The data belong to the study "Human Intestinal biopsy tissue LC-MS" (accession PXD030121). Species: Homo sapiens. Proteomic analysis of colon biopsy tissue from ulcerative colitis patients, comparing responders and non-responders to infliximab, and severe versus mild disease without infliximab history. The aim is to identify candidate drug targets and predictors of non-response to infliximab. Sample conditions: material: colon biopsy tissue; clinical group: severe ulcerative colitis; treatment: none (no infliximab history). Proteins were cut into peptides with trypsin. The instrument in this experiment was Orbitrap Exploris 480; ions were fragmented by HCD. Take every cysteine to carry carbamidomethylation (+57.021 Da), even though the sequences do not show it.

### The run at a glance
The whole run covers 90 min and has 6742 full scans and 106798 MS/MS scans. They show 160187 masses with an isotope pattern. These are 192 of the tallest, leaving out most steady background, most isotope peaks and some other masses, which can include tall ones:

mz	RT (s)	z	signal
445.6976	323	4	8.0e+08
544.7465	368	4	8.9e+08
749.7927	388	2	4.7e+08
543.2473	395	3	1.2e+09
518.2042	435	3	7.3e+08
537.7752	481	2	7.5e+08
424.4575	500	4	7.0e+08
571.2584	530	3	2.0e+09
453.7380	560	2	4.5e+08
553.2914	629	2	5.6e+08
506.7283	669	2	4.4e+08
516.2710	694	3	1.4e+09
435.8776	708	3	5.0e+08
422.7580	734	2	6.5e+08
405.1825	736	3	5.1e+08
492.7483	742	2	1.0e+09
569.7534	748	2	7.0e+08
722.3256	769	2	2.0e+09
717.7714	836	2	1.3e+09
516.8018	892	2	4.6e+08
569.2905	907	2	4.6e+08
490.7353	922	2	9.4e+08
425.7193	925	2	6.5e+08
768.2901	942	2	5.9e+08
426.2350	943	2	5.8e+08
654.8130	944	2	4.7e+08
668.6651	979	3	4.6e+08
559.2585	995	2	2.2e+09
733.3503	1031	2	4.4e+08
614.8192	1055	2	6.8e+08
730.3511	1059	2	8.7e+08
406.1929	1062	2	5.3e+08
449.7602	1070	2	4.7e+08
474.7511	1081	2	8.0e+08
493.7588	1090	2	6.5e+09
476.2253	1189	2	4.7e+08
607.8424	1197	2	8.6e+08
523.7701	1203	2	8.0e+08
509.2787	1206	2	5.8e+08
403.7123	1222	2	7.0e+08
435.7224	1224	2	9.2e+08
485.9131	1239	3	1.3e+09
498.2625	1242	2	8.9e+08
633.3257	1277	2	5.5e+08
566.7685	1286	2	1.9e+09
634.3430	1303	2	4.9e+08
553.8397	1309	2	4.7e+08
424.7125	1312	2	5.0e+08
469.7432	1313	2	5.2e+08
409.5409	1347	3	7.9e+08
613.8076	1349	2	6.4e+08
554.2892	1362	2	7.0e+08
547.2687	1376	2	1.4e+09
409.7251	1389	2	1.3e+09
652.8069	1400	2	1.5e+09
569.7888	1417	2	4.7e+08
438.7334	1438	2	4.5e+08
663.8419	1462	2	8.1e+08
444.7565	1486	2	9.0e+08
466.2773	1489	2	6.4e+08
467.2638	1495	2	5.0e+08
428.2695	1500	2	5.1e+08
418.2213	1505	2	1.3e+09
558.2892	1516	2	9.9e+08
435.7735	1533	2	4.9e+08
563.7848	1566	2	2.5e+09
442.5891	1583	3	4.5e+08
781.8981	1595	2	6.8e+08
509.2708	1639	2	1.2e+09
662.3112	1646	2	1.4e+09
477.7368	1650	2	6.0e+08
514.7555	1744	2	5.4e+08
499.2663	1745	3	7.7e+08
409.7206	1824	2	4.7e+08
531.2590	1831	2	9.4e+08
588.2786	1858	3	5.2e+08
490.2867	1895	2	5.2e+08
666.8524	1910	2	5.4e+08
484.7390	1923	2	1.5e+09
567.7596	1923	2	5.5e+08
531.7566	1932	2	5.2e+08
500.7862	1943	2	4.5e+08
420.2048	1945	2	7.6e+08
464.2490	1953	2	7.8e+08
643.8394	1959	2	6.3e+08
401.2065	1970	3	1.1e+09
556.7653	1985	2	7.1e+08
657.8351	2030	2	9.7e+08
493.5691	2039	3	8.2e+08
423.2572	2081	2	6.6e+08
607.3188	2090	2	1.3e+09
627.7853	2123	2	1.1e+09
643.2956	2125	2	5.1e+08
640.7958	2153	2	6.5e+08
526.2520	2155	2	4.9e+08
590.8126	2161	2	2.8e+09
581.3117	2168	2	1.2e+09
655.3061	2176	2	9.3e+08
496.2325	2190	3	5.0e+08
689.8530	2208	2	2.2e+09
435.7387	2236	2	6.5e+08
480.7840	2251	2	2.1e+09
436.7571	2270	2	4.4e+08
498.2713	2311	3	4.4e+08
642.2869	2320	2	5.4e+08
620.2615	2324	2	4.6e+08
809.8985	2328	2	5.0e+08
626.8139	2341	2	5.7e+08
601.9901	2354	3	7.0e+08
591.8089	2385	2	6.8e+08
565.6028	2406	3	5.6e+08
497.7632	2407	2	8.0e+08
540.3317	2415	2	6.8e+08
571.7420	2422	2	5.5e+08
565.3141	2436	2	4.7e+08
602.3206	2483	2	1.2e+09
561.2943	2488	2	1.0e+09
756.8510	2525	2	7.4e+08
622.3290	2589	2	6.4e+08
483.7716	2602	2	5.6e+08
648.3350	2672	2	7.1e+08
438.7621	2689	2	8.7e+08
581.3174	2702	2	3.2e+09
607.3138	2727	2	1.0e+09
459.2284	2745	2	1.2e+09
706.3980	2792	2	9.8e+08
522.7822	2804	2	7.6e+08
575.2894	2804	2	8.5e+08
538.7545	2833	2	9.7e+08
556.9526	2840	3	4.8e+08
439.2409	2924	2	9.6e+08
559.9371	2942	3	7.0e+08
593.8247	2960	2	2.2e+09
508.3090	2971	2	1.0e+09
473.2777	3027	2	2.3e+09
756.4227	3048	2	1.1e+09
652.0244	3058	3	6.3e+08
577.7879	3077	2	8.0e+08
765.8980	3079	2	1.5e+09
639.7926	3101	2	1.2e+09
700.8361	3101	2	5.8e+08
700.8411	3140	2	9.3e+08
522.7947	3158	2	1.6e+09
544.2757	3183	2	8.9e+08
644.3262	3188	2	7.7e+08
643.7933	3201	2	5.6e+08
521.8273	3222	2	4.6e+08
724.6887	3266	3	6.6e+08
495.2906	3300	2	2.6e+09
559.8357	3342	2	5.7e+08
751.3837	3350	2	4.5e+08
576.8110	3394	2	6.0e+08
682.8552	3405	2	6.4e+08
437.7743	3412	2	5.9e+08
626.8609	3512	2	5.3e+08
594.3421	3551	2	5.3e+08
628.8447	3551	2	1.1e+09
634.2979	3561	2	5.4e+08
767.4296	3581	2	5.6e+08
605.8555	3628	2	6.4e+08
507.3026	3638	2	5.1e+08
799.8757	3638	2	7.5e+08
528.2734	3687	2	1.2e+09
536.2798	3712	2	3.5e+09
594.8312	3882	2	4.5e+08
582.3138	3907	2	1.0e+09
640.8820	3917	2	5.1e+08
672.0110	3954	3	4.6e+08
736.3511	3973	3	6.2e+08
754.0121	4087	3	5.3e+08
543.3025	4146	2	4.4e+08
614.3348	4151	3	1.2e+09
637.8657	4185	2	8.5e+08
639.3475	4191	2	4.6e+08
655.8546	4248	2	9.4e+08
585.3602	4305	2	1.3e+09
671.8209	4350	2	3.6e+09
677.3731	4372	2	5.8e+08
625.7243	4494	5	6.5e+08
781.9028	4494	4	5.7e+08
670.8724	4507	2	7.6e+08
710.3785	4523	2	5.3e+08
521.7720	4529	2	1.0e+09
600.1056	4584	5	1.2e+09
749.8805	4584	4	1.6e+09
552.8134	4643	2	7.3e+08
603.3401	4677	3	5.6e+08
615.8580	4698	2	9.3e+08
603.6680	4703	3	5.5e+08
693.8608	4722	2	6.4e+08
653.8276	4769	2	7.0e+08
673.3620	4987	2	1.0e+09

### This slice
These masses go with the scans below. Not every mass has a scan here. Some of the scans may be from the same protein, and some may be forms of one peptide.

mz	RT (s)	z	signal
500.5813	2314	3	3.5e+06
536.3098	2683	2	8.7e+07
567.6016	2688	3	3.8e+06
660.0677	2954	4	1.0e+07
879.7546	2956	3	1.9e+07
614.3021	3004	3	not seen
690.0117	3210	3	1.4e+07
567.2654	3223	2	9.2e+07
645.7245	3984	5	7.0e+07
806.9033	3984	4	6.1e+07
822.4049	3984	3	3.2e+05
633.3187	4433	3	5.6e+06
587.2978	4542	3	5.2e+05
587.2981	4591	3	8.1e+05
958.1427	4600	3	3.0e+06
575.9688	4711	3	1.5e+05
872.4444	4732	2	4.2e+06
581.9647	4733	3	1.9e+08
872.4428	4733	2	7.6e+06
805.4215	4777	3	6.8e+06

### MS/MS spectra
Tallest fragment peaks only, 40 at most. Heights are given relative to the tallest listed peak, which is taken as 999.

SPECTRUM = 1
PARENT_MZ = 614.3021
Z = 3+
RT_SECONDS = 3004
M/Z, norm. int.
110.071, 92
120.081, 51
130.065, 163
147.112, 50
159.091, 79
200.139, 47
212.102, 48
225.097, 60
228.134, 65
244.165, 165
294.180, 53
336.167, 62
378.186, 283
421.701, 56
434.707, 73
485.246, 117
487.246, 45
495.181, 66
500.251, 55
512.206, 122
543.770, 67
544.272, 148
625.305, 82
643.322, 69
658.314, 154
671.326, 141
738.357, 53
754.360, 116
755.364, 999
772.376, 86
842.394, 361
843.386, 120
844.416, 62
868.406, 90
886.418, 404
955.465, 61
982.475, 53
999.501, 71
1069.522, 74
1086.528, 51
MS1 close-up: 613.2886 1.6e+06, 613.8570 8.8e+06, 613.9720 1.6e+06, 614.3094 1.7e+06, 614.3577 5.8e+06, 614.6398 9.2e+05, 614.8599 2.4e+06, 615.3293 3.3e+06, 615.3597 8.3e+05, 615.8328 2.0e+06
Candidates: {"HSIFWTNLSPNGGGEPK": "99%"}
Peak labels:
imm. H 110.071
imm. F 120.081
y1 147.112
imm. W 159.091
NL-CO internal 200.139
PN internal 212.102
b2 225.097
NL internal 228.134
y2 244.165
b5++ 336.167
y8++ 378.186
y9++ 421.701
b7-H2O++ 434.707
b4 485.246
y5 487.246
b8++ 500.251
PNGGGE internal 512.206
b9++ 543.770
y6 544.272
y7 658.314
b5 671.326
b6-H2O 754.360
y8 755.364
b6 772.376
y9 842.394
b7-H2O 868.406
b7 886.418
b8-NH3 982.475
b8 999.501
y11 1069.522
b9 1086.528

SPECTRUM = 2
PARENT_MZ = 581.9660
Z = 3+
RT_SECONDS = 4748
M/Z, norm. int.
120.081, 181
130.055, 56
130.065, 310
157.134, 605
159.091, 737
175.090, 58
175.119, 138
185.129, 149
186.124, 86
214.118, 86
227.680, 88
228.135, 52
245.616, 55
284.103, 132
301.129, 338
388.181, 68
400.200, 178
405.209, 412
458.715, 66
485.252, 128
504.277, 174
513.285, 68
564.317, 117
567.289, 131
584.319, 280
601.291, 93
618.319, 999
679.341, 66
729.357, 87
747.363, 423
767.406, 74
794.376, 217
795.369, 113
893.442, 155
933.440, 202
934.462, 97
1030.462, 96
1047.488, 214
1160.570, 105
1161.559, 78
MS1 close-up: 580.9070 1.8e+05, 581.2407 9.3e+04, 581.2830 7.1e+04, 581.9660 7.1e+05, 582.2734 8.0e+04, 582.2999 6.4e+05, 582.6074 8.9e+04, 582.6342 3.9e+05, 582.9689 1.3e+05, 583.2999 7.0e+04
Candidates: {"AIWNVINWENVTER": "99%"}
Peak labels:
a2 157.134
imm. W 159.091
y1 175.119
b2 185.129
NV-CO internal 186.124
NV internal 214.118
IN internal 228.135
WN internal 301.129
y3-NH3 388.181
WNV internal 400.200
y3 405.209
y7-NH3++ 458.715
b4 485.252
y4 504.277
IWNV internal 513.285
b5-NH3 567.289
b5 584.319
y5-NH3 601.291
y5 618.319
y6-H2O 729.357
y6 747.363
y7 933.440
y8-NH3 1030.462
y8 1047.488
y9 1160.570

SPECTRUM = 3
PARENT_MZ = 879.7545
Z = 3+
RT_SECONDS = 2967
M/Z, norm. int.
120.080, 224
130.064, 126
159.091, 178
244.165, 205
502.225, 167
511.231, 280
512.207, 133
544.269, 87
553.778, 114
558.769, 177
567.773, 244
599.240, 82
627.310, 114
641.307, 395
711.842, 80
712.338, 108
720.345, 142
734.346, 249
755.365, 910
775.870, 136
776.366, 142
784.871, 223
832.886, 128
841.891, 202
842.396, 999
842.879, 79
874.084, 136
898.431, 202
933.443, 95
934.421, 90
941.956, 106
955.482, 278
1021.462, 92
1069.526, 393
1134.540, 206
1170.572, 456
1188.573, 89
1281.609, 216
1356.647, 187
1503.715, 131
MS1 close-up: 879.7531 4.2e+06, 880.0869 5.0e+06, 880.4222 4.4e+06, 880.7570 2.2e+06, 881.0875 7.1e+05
Against scan 1, this peptide measures about 796.36 Da heavier. Recurring here: that scan's y2, y6, y8, y9 and y11. Moved by the same mass, divided by the ion's charge: that scan's b2 to 1021.462 (b10 here), b4 to 1281.609 (b12 here), b5++ to 734.346 (b13++ here), b8++ to 898.431 (b16++ here), b9++ to 941.956 (b17++ here).
Candidates: {"FNGGGHINHSIFWTNLSPNGGGEPK": "99%"}
Peak labels:
imm. F 120.080
imm. W 159.091
y2 244.165
b10-H2O++ 502.225
b10++ 511.231
PNGGGE internal 512.207
y6 544.269
b11-H2O++ 558.769
b11++ 567.773
b12++ 641.307
b13++ 734.346
y8 755.365
b14-H2O++ 775.870
b14-H2O++ M+1 776.366
b14++ 784.871
b15-H2O++ 832.886
b15++ 841.891
y9 842.396
precursor-NH3+++ 874.084
b16++ 898.431
b17-NH3++ 933.443
b9 934.421
b17++ 941.956
y10 955.482
b10 1021.462
y11 1069.526
b11 1134.540
y12 1170.572
y23++ 1188.573
b12 1281.609
y13 1356.647
y14 1503.715

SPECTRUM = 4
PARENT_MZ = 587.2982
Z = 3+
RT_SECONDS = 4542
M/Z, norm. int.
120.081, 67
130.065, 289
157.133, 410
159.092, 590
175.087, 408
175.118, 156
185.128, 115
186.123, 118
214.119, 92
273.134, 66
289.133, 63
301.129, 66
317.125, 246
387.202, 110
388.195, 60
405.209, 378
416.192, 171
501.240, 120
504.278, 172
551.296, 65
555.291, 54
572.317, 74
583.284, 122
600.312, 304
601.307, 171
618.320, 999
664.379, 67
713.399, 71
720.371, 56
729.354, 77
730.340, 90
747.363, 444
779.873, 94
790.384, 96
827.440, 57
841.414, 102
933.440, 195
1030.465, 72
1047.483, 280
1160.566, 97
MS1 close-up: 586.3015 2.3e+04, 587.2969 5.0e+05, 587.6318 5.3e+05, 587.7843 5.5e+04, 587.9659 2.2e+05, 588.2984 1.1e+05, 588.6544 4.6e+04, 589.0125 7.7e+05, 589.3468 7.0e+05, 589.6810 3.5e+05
Relative to scan 2, the neutral mass is about 16.00 Da heavier. Shared peaks include scan 2's y1, y3, y4, y5, y6, y7, y8 and y9. Moved by the same mass: scan 2's b4 to 501.240, b5 to 600.312.
Candidates: {"AIW(ox)NVINWENVTER": "75%"}
Peak labels:
a2 157.133
imm. W 159.092
y1 175.118
b2 185.128
NV-CO internal 186.123
NV internal 214.119
NW-CO internal 273.134
NW internal 301.129
W(ox)N internal 317.125
b3 387.202
y3 405.209
W(ox)NV internal 416.192
b4 501.240
y4 504.278
a5 572.317
b5-NH3 583.284
b5 600.312
y5 618.320
b6 713.399
y6-H2O 729.354
y6-NH3 730.340
y6 747.363
y12-NH3++ 779.873
b7 827.440
y7 933.440
y8-NH3 1030.465
y8 1047.483
y9 1160.566

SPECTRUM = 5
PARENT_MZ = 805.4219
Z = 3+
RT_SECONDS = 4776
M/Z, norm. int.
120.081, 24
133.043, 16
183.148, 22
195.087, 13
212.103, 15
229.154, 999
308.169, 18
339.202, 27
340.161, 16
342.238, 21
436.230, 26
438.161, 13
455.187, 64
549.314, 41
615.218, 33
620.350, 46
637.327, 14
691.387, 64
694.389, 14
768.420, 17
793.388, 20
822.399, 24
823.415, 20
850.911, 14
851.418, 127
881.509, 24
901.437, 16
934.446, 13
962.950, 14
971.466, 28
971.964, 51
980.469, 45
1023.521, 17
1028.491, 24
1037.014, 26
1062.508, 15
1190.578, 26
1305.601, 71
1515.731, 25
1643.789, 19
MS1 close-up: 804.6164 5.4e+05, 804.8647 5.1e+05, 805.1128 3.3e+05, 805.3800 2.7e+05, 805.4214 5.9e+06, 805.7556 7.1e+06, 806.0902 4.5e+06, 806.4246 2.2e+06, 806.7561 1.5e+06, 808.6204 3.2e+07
Candidates: {"GHLQIAACPNQDPLQGTTGLIPL": "99%"}
Peak labels:
imm. C(cam) 133.043
b2 195.087
PN internal 212.103
y2 229.154
b3 308.169
PLQ internal 339.202
PNQ internal 340.161
y3 342.238
b4 436.230
PNQD internal 455.187
b5 549.314
b6 620.350
b7 691.387
b15++ 822.399
b16++ 850.911
b8 851.418
y9-H2O 881.509
b17++ 901.437
b19-H2O++ 971.466
b19-NH3++ 971.964
b19++ 980.469
b20-NH3++ 1028.491
b20++ 1037.014
b10 1062.508
b11 1190.578
b12 1305.601
b14 1515.731
b15 1643.789

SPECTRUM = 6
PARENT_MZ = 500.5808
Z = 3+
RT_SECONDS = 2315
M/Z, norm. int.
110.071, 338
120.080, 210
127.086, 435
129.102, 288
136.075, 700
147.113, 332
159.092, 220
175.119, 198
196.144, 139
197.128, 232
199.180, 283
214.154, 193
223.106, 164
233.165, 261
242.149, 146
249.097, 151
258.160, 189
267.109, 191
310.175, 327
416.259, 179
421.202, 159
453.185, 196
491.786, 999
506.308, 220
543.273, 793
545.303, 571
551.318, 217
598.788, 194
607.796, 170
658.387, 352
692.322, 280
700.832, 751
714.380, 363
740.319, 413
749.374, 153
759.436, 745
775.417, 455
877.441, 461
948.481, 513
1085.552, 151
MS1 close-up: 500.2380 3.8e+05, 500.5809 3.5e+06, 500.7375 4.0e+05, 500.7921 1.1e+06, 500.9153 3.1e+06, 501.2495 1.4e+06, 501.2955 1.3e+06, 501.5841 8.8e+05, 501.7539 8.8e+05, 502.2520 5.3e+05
Candidates: {"VWEHAYYLQYK": "99%"}
Peak labels:
imm. H 110.071
y1-H2O 129.102
imm. Y 136.075
y1 147.113
imm. W 159.092
LQ-CO internal 214.154
LQ internal 242.149
EH-H2O internal 249.097
a2 258.160
EH internal 267.109
y2 310.175
WEH internal 453.185
y8++ 543.273
y4 551.318
y9-H2O++ 598.788
y9++ 607.796
y10-NH3++ 692.322
y10++ 700.832
y5 714.380
y6 877.441
y7 948.481

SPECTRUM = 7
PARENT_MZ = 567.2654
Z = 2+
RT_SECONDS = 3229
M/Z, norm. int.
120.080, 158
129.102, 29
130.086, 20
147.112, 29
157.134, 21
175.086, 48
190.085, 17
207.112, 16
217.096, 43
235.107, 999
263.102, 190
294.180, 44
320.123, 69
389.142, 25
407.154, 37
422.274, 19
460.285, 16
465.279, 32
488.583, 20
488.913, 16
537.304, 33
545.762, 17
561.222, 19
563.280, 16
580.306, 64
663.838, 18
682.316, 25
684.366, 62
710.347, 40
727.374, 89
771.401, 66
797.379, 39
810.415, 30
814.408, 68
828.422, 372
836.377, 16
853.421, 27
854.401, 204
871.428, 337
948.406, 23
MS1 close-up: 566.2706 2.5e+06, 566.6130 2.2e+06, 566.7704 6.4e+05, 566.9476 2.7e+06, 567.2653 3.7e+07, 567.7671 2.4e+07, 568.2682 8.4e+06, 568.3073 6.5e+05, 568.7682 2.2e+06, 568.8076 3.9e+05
Candidates: {"DFGSFDK(carb)FK": "90%"}
Peak labels:
imm. F 120.080
y1-H2O 129.102
y1-NH3 130.086
y1 147.112
a2 235.107
b2 263.102
y2 294.180
b3 320.123
b4-H2O 389.142
b4 407.154
y3 465.279
y4-NH3 563.280
y4 580.306
y5-NH3 710.347
y5 727.374
y6-NH3 797.379
y6 814.408
y7-H2O 853.421
y7-NH3 854.401
y7 871.428

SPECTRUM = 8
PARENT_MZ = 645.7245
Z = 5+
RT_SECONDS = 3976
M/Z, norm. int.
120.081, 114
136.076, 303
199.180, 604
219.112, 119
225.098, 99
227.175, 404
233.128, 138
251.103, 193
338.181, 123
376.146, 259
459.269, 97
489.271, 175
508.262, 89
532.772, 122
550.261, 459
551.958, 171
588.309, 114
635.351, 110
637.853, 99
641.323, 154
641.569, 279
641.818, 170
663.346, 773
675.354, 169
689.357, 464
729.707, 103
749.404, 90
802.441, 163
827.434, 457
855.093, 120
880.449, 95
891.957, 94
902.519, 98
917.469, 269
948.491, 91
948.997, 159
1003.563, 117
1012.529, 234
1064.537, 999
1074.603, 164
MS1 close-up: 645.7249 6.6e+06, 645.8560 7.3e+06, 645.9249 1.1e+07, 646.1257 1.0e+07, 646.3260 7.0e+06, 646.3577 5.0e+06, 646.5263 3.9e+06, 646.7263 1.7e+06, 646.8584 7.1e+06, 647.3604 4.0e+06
Candidates: {"HSLPDLPYDYGALEPHINAQIMQLHHSK": "90%"}
Peak labels:
imm. Y 136.076
b2 225.098
b3 338.181
y4 508.262
b5 550.261
y14+++ 551.958
a6 635.351
b6 663.346
y18+++ 675.354
y19+++ 729.707
y6 749.404
y14++ 827.434
y7 880.449
y15++ 891.957
y16++ 948.491
y16++ M+1 948.997
y18++ 1012.529

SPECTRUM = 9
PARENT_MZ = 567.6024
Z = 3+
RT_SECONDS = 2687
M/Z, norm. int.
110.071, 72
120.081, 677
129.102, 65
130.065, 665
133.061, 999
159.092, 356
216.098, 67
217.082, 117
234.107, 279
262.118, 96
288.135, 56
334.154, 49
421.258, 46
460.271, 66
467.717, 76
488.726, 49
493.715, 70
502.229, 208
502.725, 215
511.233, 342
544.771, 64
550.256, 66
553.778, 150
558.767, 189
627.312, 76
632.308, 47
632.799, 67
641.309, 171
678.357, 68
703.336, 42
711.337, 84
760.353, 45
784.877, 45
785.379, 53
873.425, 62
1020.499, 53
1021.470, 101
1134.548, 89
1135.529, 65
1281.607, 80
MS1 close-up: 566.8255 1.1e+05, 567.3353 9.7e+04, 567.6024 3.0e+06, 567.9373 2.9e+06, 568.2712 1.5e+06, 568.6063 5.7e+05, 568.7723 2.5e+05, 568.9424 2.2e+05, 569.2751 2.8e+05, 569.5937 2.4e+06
Against scan 3, the neutral mass is about 936.46 Da lighter. Recurring here: scan 3's b10, b10++, b11, b12, b12++ and b14++.
Candidates: {"FNGGGHINHSIFWTN": "99%"}
Peak labels:
imm. H 110.071
imm. F 120.081
y1 133.061
imm. W 159.092
y2-H2O 216.098
y2-NH3 217.082
y2 234.107
b2 262.118
WT internal 288.135
FW internal 334.154
b9++ 467.717
b10-H2O++ 502.229
b10-NH3++ 502.725
b10++ 511.233
b11-H2O++ 558.767
b12-H2O++ 632.308
b12-NH3++ 632.799
b12++ 641.309
y13-H2O++ 711.337
b14++ 784.877
b14++ M+1 785.379
b10 1021.470
b11 1134.548
b12 1281.607

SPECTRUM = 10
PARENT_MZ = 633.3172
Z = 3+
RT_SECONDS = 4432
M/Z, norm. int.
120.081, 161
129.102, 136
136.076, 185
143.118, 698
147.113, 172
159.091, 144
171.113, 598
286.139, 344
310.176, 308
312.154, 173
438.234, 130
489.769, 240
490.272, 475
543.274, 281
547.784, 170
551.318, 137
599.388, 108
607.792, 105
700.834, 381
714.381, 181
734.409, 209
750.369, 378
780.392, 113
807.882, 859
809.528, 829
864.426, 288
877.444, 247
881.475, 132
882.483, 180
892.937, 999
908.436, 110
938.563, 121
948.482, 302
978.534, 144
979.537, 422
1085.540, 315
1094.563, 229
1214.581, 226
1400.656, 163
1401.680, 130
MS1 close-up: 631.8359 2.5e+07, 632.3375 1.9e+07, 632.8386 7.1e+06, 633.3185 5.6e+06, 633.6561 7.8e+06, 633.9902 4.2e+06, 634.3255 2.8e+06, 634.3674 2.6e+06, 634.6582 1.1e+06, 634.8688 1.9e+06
Compared with scan 6, the neutral mass is about 398.21 Da heavier. Recurring here: that scan's y2, y4, y5, y6, y7, y8++, y9++ and y10++.
Candidates: {"LGIDVWEHAYYLQYK": "99%"}
Peak labels:
y1-H2O 129.102
imm. Y 136.076
a2 143.118
y1 147.113
imm. W 159.091
b2 171.113
GID internal 286.139
y2 310.176
y3 438.234
y8++ 543.274
y4 551.318
y9++ 607.792
y10++ 700.834
y5 714.381
y11++ 750.369
y12++ 807.882
y13++ 864.426
y6 877.444
y14++ 892.937
y7 948.482
y8 1085.540
y9 1214.581
y10 1400.656

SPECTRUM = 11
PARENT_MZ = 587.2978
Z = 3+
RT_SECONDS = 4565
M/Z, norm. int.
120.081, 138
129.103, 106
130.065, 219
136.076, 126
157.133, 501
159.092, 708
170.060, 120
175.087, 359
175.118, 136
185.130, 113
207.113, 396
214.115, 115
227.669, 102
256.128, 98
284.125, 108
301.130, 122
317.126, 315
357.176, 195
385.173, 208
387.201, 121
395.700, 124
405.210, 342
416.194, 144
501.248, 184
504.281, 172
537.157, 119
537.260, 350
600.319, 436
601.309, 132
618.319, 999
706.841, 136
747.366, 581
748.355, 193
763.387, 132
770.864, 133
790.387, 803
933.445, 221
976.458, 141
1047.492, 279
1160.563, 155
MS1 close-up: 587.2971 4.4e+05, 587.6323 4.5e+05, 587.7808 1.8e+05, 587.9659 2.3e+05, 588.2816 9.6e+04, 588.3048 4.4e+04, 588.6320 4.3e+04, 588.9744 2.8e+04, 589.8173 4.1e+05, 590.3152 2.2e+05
Against scan 2, this peptide measures about 16.00 Da heavier. Shared peaks include scan 2's y1, y3, y4, y5, y6, y7, y8 and y9. Shifted by that mass: scan 2's b4 to 501.248, b5 to 600.319.
Candidates: {"AIW(ox)NVINWENVTER": "75%"}
Peak labels:
a2 157.133
imm. W 159.092
y1 175.118
b2 185.130
NW internal 301.130
W(ox)N internal 317.126
b3 387.201
y3 405.210
W(ox)NV internal 416.194
b4 501.248
y4 504.281
b5 600.319
y5 618.319
y6 747.366
y7 933.445
y8 1047.492
y9 1160.563

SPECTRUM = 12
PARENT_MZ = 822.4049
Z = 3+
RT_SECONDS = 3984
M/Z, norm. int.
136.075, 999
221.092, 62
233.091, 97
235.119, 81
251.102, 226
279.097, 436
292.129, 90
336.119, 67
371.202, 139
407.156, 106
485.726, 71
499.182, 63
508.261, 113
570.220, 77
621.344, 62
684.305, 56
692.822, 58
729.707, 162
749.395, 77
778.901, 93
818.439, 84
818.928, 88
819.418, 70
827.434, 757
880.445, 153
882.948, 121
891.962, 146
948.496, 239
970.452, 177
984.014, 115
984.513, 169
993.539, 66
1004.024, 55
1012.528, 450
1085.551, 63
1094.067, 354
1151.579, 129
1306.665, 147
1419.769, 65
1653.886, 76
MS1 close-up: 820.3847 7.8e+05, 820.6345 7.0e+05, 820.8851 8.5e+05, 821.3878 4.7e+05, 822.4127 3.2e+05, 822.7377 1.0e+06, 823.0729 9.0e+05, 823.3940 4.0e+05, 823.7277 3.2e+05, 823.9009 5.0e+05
Relative to scan 8, this peptide measures about 759.39 Da lighter. Recurring here: that scan's y4, y6, y7, y14++, y15++, y16++, y18++ and y19+++.
Candidates: {"YDYGALEPHINAQIMQLHHSK": "99%"}
Peak labels:
imm. Y 136.075
YG internal 221.092
PH internal 235.119
a2 251.102
b2 279.097
YGA internal 292.129
DYG internal 336.119
y3 371.202
DYGA internal 407.156
b4 499.182
y4 508.261
b5 570.220
y5 621.344
y19+++ 729.707
y6 749.395
y13++ 778.901
y14-H2O++ 818.439
y14-NH3++ 818.928
y14++ 827.434
y7 880.445
y15-H2O++ 882.948
y15++ 891.962
y16++ 948.496
y17++ 984.014
y17++ M+1 984.513
y8 993.539
y18-NH3++ 1004.024
y18++ 1012.528
y19-NH3++ 1085.551
y19++ 1094.067
y20++ 1151.579
y11 1306.665
y12 1419.769
y14 1653.886

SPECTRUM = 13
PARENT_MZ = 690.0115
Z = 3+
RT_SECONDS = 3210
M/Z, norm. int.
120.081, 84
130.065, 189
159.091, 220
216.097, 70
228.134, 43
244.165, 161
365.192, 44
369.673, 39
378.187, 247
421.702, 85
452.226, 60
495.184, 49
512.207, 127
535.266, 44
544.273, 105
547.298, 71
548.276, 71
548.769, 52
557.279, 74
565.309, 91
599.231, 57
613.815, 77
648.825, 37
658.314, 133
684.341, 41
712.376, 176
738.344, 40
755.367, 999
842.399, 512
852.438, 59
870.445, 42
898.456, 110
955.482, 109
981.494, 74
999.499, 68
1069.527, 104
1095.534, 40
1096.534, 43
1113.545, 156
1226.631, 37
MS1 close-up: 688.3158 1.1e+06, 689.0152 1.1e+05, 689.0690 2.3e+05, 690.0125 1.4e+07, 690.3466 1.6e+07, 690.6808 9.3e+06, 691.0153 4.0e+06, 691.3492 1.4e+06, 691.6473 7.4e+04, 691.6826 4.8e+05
Relative to scan 1, this peptide measures about 227.13 Da heavier. Recurring here: that scan's y2, y6, y7, y8, y8++, y9, y9++ and y11. Shifted by that mass: that scan's b2 to 452.226 (b4 here), b4 to 712.376 (b6 here), b5 to 898.456 (b7 here), b6 to 999.499 (b8 here), b7 to 1113.545 (b9 here).
Candidates: {"INHSIFWTNLSPNGGGEPK": "99%"}
Peak labels:
imm. F 120.081
imm. W 159.091
TN internal 216.097
b2 228.134
y2 244.165
b3 365.192
y8-NH3++ 369.673
y8++ 378.187
y9++ 421.702
b4 452.226
PNGGGE internal 512.207
y11++ 535.266
y6 544.273
b5-H2O 547.298
b5-NH3 548.276
b9-NH3++ 548.769
b9++ 557.279
b5 565.309
b10++ 613.815
b11-NH3++ 648.825
y7 658.314
precursor-NH3+++ 684.341
b6 712.376
y8-NH3 738.344
y8 755.367
y9 842.399
b7 898.456
y10 955.482
b8-H2O 981.494
b8 999.499
y11 1069.527
b9-H2O 1095.534
b9-H2O M+1 1096.534
b9 1113.545
b10 1226.631

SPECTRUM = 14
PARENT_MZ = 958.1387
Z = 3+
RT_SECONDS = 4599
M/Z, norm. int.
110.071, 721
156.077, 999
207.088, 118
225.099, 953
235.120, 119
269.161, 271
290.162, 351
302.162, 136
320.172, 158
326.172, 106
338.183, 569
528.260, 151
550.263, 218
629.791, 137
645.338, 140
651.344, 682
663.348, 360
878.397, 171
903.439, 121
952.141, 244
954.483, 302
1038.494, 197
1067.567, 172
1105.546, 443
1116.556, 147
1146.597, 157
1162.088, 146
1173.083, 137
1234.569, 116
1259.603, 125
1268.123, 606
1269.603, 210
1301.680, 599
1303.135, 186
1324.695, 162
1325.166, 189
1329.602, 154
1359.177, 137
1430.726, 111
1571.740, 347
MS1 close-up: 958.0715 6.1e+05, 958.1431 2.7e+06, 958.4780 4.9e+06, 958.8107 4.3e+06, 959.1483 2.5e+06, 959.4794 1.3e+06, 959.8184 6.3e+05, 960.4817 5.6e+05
Compared with scan 8, the neutral mass is about 352.19 Da lighter. Recurring here: that scan's b2, b3, b5 and b6. Moved by the same mass, divided by the ion's charge: scan 8's y7 to 528.260 (y4 here), y14++ to 651.344 (y11++ here).
Candidates: {"HSLPDLPYDYGALEPHINAQIMQLH": "99%"}
Peak labels:
imm. H 110.071
y1 156.077
b2-H2O 207.088
b2 225.099
PH internal 235.120
y2 269.161
b3-H2O 320.172
LPD internal 326.172
b3 338.183
y4 528.260
b5 550.263
b11++ 629.791
b6-H2O 645.338
y11++ 651.344
b6 663.348
precursor-H2O+++ 952.141
y8 954.483
b9 1038.494
y9 1067.567
y19++ 1105.546
y20++ 1162.088
b21++ 1173.083
y22-NH3++ 1259.603
y22++ 1268.123
y11 1301.680
b12 1329.602
b24++ 1359.177
y12 1430.726
b14 1571.740

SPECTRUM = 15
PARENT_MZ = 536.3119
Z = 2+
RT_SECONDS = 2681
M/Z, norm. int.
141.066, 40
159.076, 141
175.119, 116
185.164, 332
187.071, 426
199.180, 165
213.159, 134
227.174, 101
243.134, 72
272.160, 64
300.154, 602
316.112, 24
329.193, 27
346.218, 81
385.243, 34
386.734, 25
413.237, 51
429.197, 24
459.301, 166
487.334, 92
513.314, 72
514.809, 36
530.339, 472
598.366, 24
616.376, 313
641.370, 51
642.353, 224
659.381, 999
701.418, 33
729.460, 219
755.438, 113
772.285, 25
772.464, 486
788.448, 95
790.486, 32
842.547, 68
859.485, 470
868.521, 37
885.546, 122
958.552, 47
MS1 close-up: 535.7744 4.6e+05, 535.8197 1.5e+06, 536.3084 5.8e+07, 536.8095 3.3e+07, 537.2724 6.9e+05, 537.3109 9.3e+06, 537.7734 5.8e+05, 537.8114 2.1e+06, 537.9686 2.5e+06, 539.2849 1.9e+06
Candidates: {"GELLEAIK(carb)R": "90%"}
Peak labels:
a2 159.076
y1 175.119
b2 187.071
LL-CO internal 199.180
LL internal 227.174
EL internal 243.134
a3 272.160
b3 300.154
y2-NH3 329.193
y2 346.218
a4 385.243
y6++ 386.734
b4 413.237
y3 459.301
y4-NH3 513.314
y4 530.339
y5-H2O 641.370
y5-NH3 642.353
y5 659.381
y6-NH3 755.438
y6 772.464
y7-NH3 868.521
y7 885.546

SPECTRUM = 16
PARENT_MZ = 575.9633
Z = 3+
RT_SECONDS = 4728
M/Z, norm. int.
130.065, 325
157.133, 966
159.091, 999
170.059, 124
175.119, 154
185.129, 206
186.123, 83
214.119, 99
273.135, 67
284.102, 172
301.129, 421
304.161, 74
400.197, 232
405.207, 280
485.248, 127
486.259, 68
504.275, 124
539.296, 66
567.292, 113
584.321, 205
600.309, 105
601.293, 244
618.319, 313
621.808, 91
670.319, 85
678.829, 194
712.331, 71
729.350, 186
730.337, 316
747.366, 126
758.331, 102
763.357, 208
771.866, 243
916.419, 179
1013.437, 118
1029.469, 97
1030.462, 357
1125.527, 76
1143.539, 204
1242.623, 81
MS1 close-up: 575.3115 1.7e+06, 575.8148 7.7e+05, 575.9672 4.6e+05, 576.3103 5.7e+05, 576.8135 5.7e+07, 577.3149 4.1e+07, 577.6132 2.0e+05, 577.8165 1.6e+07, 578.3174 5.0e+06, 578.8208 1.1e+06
Against scan 2, the neutral mass is about 18.01 Da lighter. Shared peaks include scan 2's b2, b4, b5, y1, y3, y4 and y5. Shifted by that mass: scan 2's y6 to 729.350, y8 to 1029.469.
Candidates: {"AIWNVINWE(-h2o)NVTER": "70%"}
Peak labels:
a2 157.133
imm. W 159.091
y1 175.119
b2 185.129
NV-CO internal 186.123
NV internal 214.119
WN-CO internal 273.135
WN internal 301.129
y2 304.161
WNV internal 400.197
y3 405.207
b4 485.248
y4-H2O 486.259
y4 504.275
b5-NH3 567.292
b5 584.321
y5-H2O 600.309
y5-NH3 601.293
y5 618.319
y6-NH3 712.331
y6 729.350
y8 1029.469
y9-NH3 1125.527

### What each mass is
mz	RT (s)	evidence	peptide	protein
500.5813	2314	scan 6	VWEHAYYLQYK	SOD2
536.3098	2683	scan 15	GELLEAIK(carb)R	SOD2
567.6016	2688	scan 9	FNGGGHINHSIFWTN	SOD2
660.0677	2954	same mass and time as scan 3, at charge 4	FNGGGHINHSIFWTNLSPNGGGEPK	SOD2
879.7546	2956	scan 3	FNGGGHINHSIFWTNLSPNGGGEPK	SOD2
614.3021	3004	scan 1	HSIFWTNLSPNGGGEPK	SOD2
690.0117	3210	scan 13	INHSIFWTNLSPNGGGEPK	SOD2
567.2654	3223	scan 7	DFGSFDK(carb)FK	SOD2
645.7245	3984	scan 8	HSLPDLPYDYGALEPHINAQIMQLHHSK	SOD2
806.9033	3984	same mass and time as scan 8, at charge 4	HSLPDLPYDYGALEPHINAQIMQLHHSK	SOD2
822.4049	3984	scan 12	YDYGALEPHINAQIMQLHHSK	SOD2
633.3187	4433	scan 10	LGIDVWEHAYYLQYK	SOD2
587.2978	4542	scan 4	AIW(ox)NVINWENVTER (uncertain)	SOD2, if the peptide is right
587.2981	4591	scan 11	AIW(ox)NVINWENVTER (uncertain)	SOD2, if the peptide is right
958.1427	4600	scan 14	HSLPDLPYDYGALEPHINAQIMQLH	SOD2
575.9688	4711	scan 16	AIWNVINWE(-h2o)NVTER (uncertain)	SOD2, if the peptide is right
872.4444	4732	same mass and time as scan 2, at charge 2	AIWNVINWENVTER	SOD2
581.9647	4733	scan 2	AIWNVINWENVTER	SOD2
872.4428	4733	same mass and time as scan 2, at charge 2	AIWNVINWENVTER	SOD2
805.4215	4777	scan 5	GHLQIAACPNQDPLQGTTGLIPL	SOD2

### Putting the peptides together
- Scans 1, 2, 3, 5, 6, 7, 8, 9, 10, 12, 13, 14 and 15: 13 peptides of Superoxide dismutase [Mn], mitochondrial (SOD2, P04179). These scans cover residues 26-53, 90-132, 157-194 and 203-216 of its 222 residues. Scans 4, 11 and 16 may belong here too.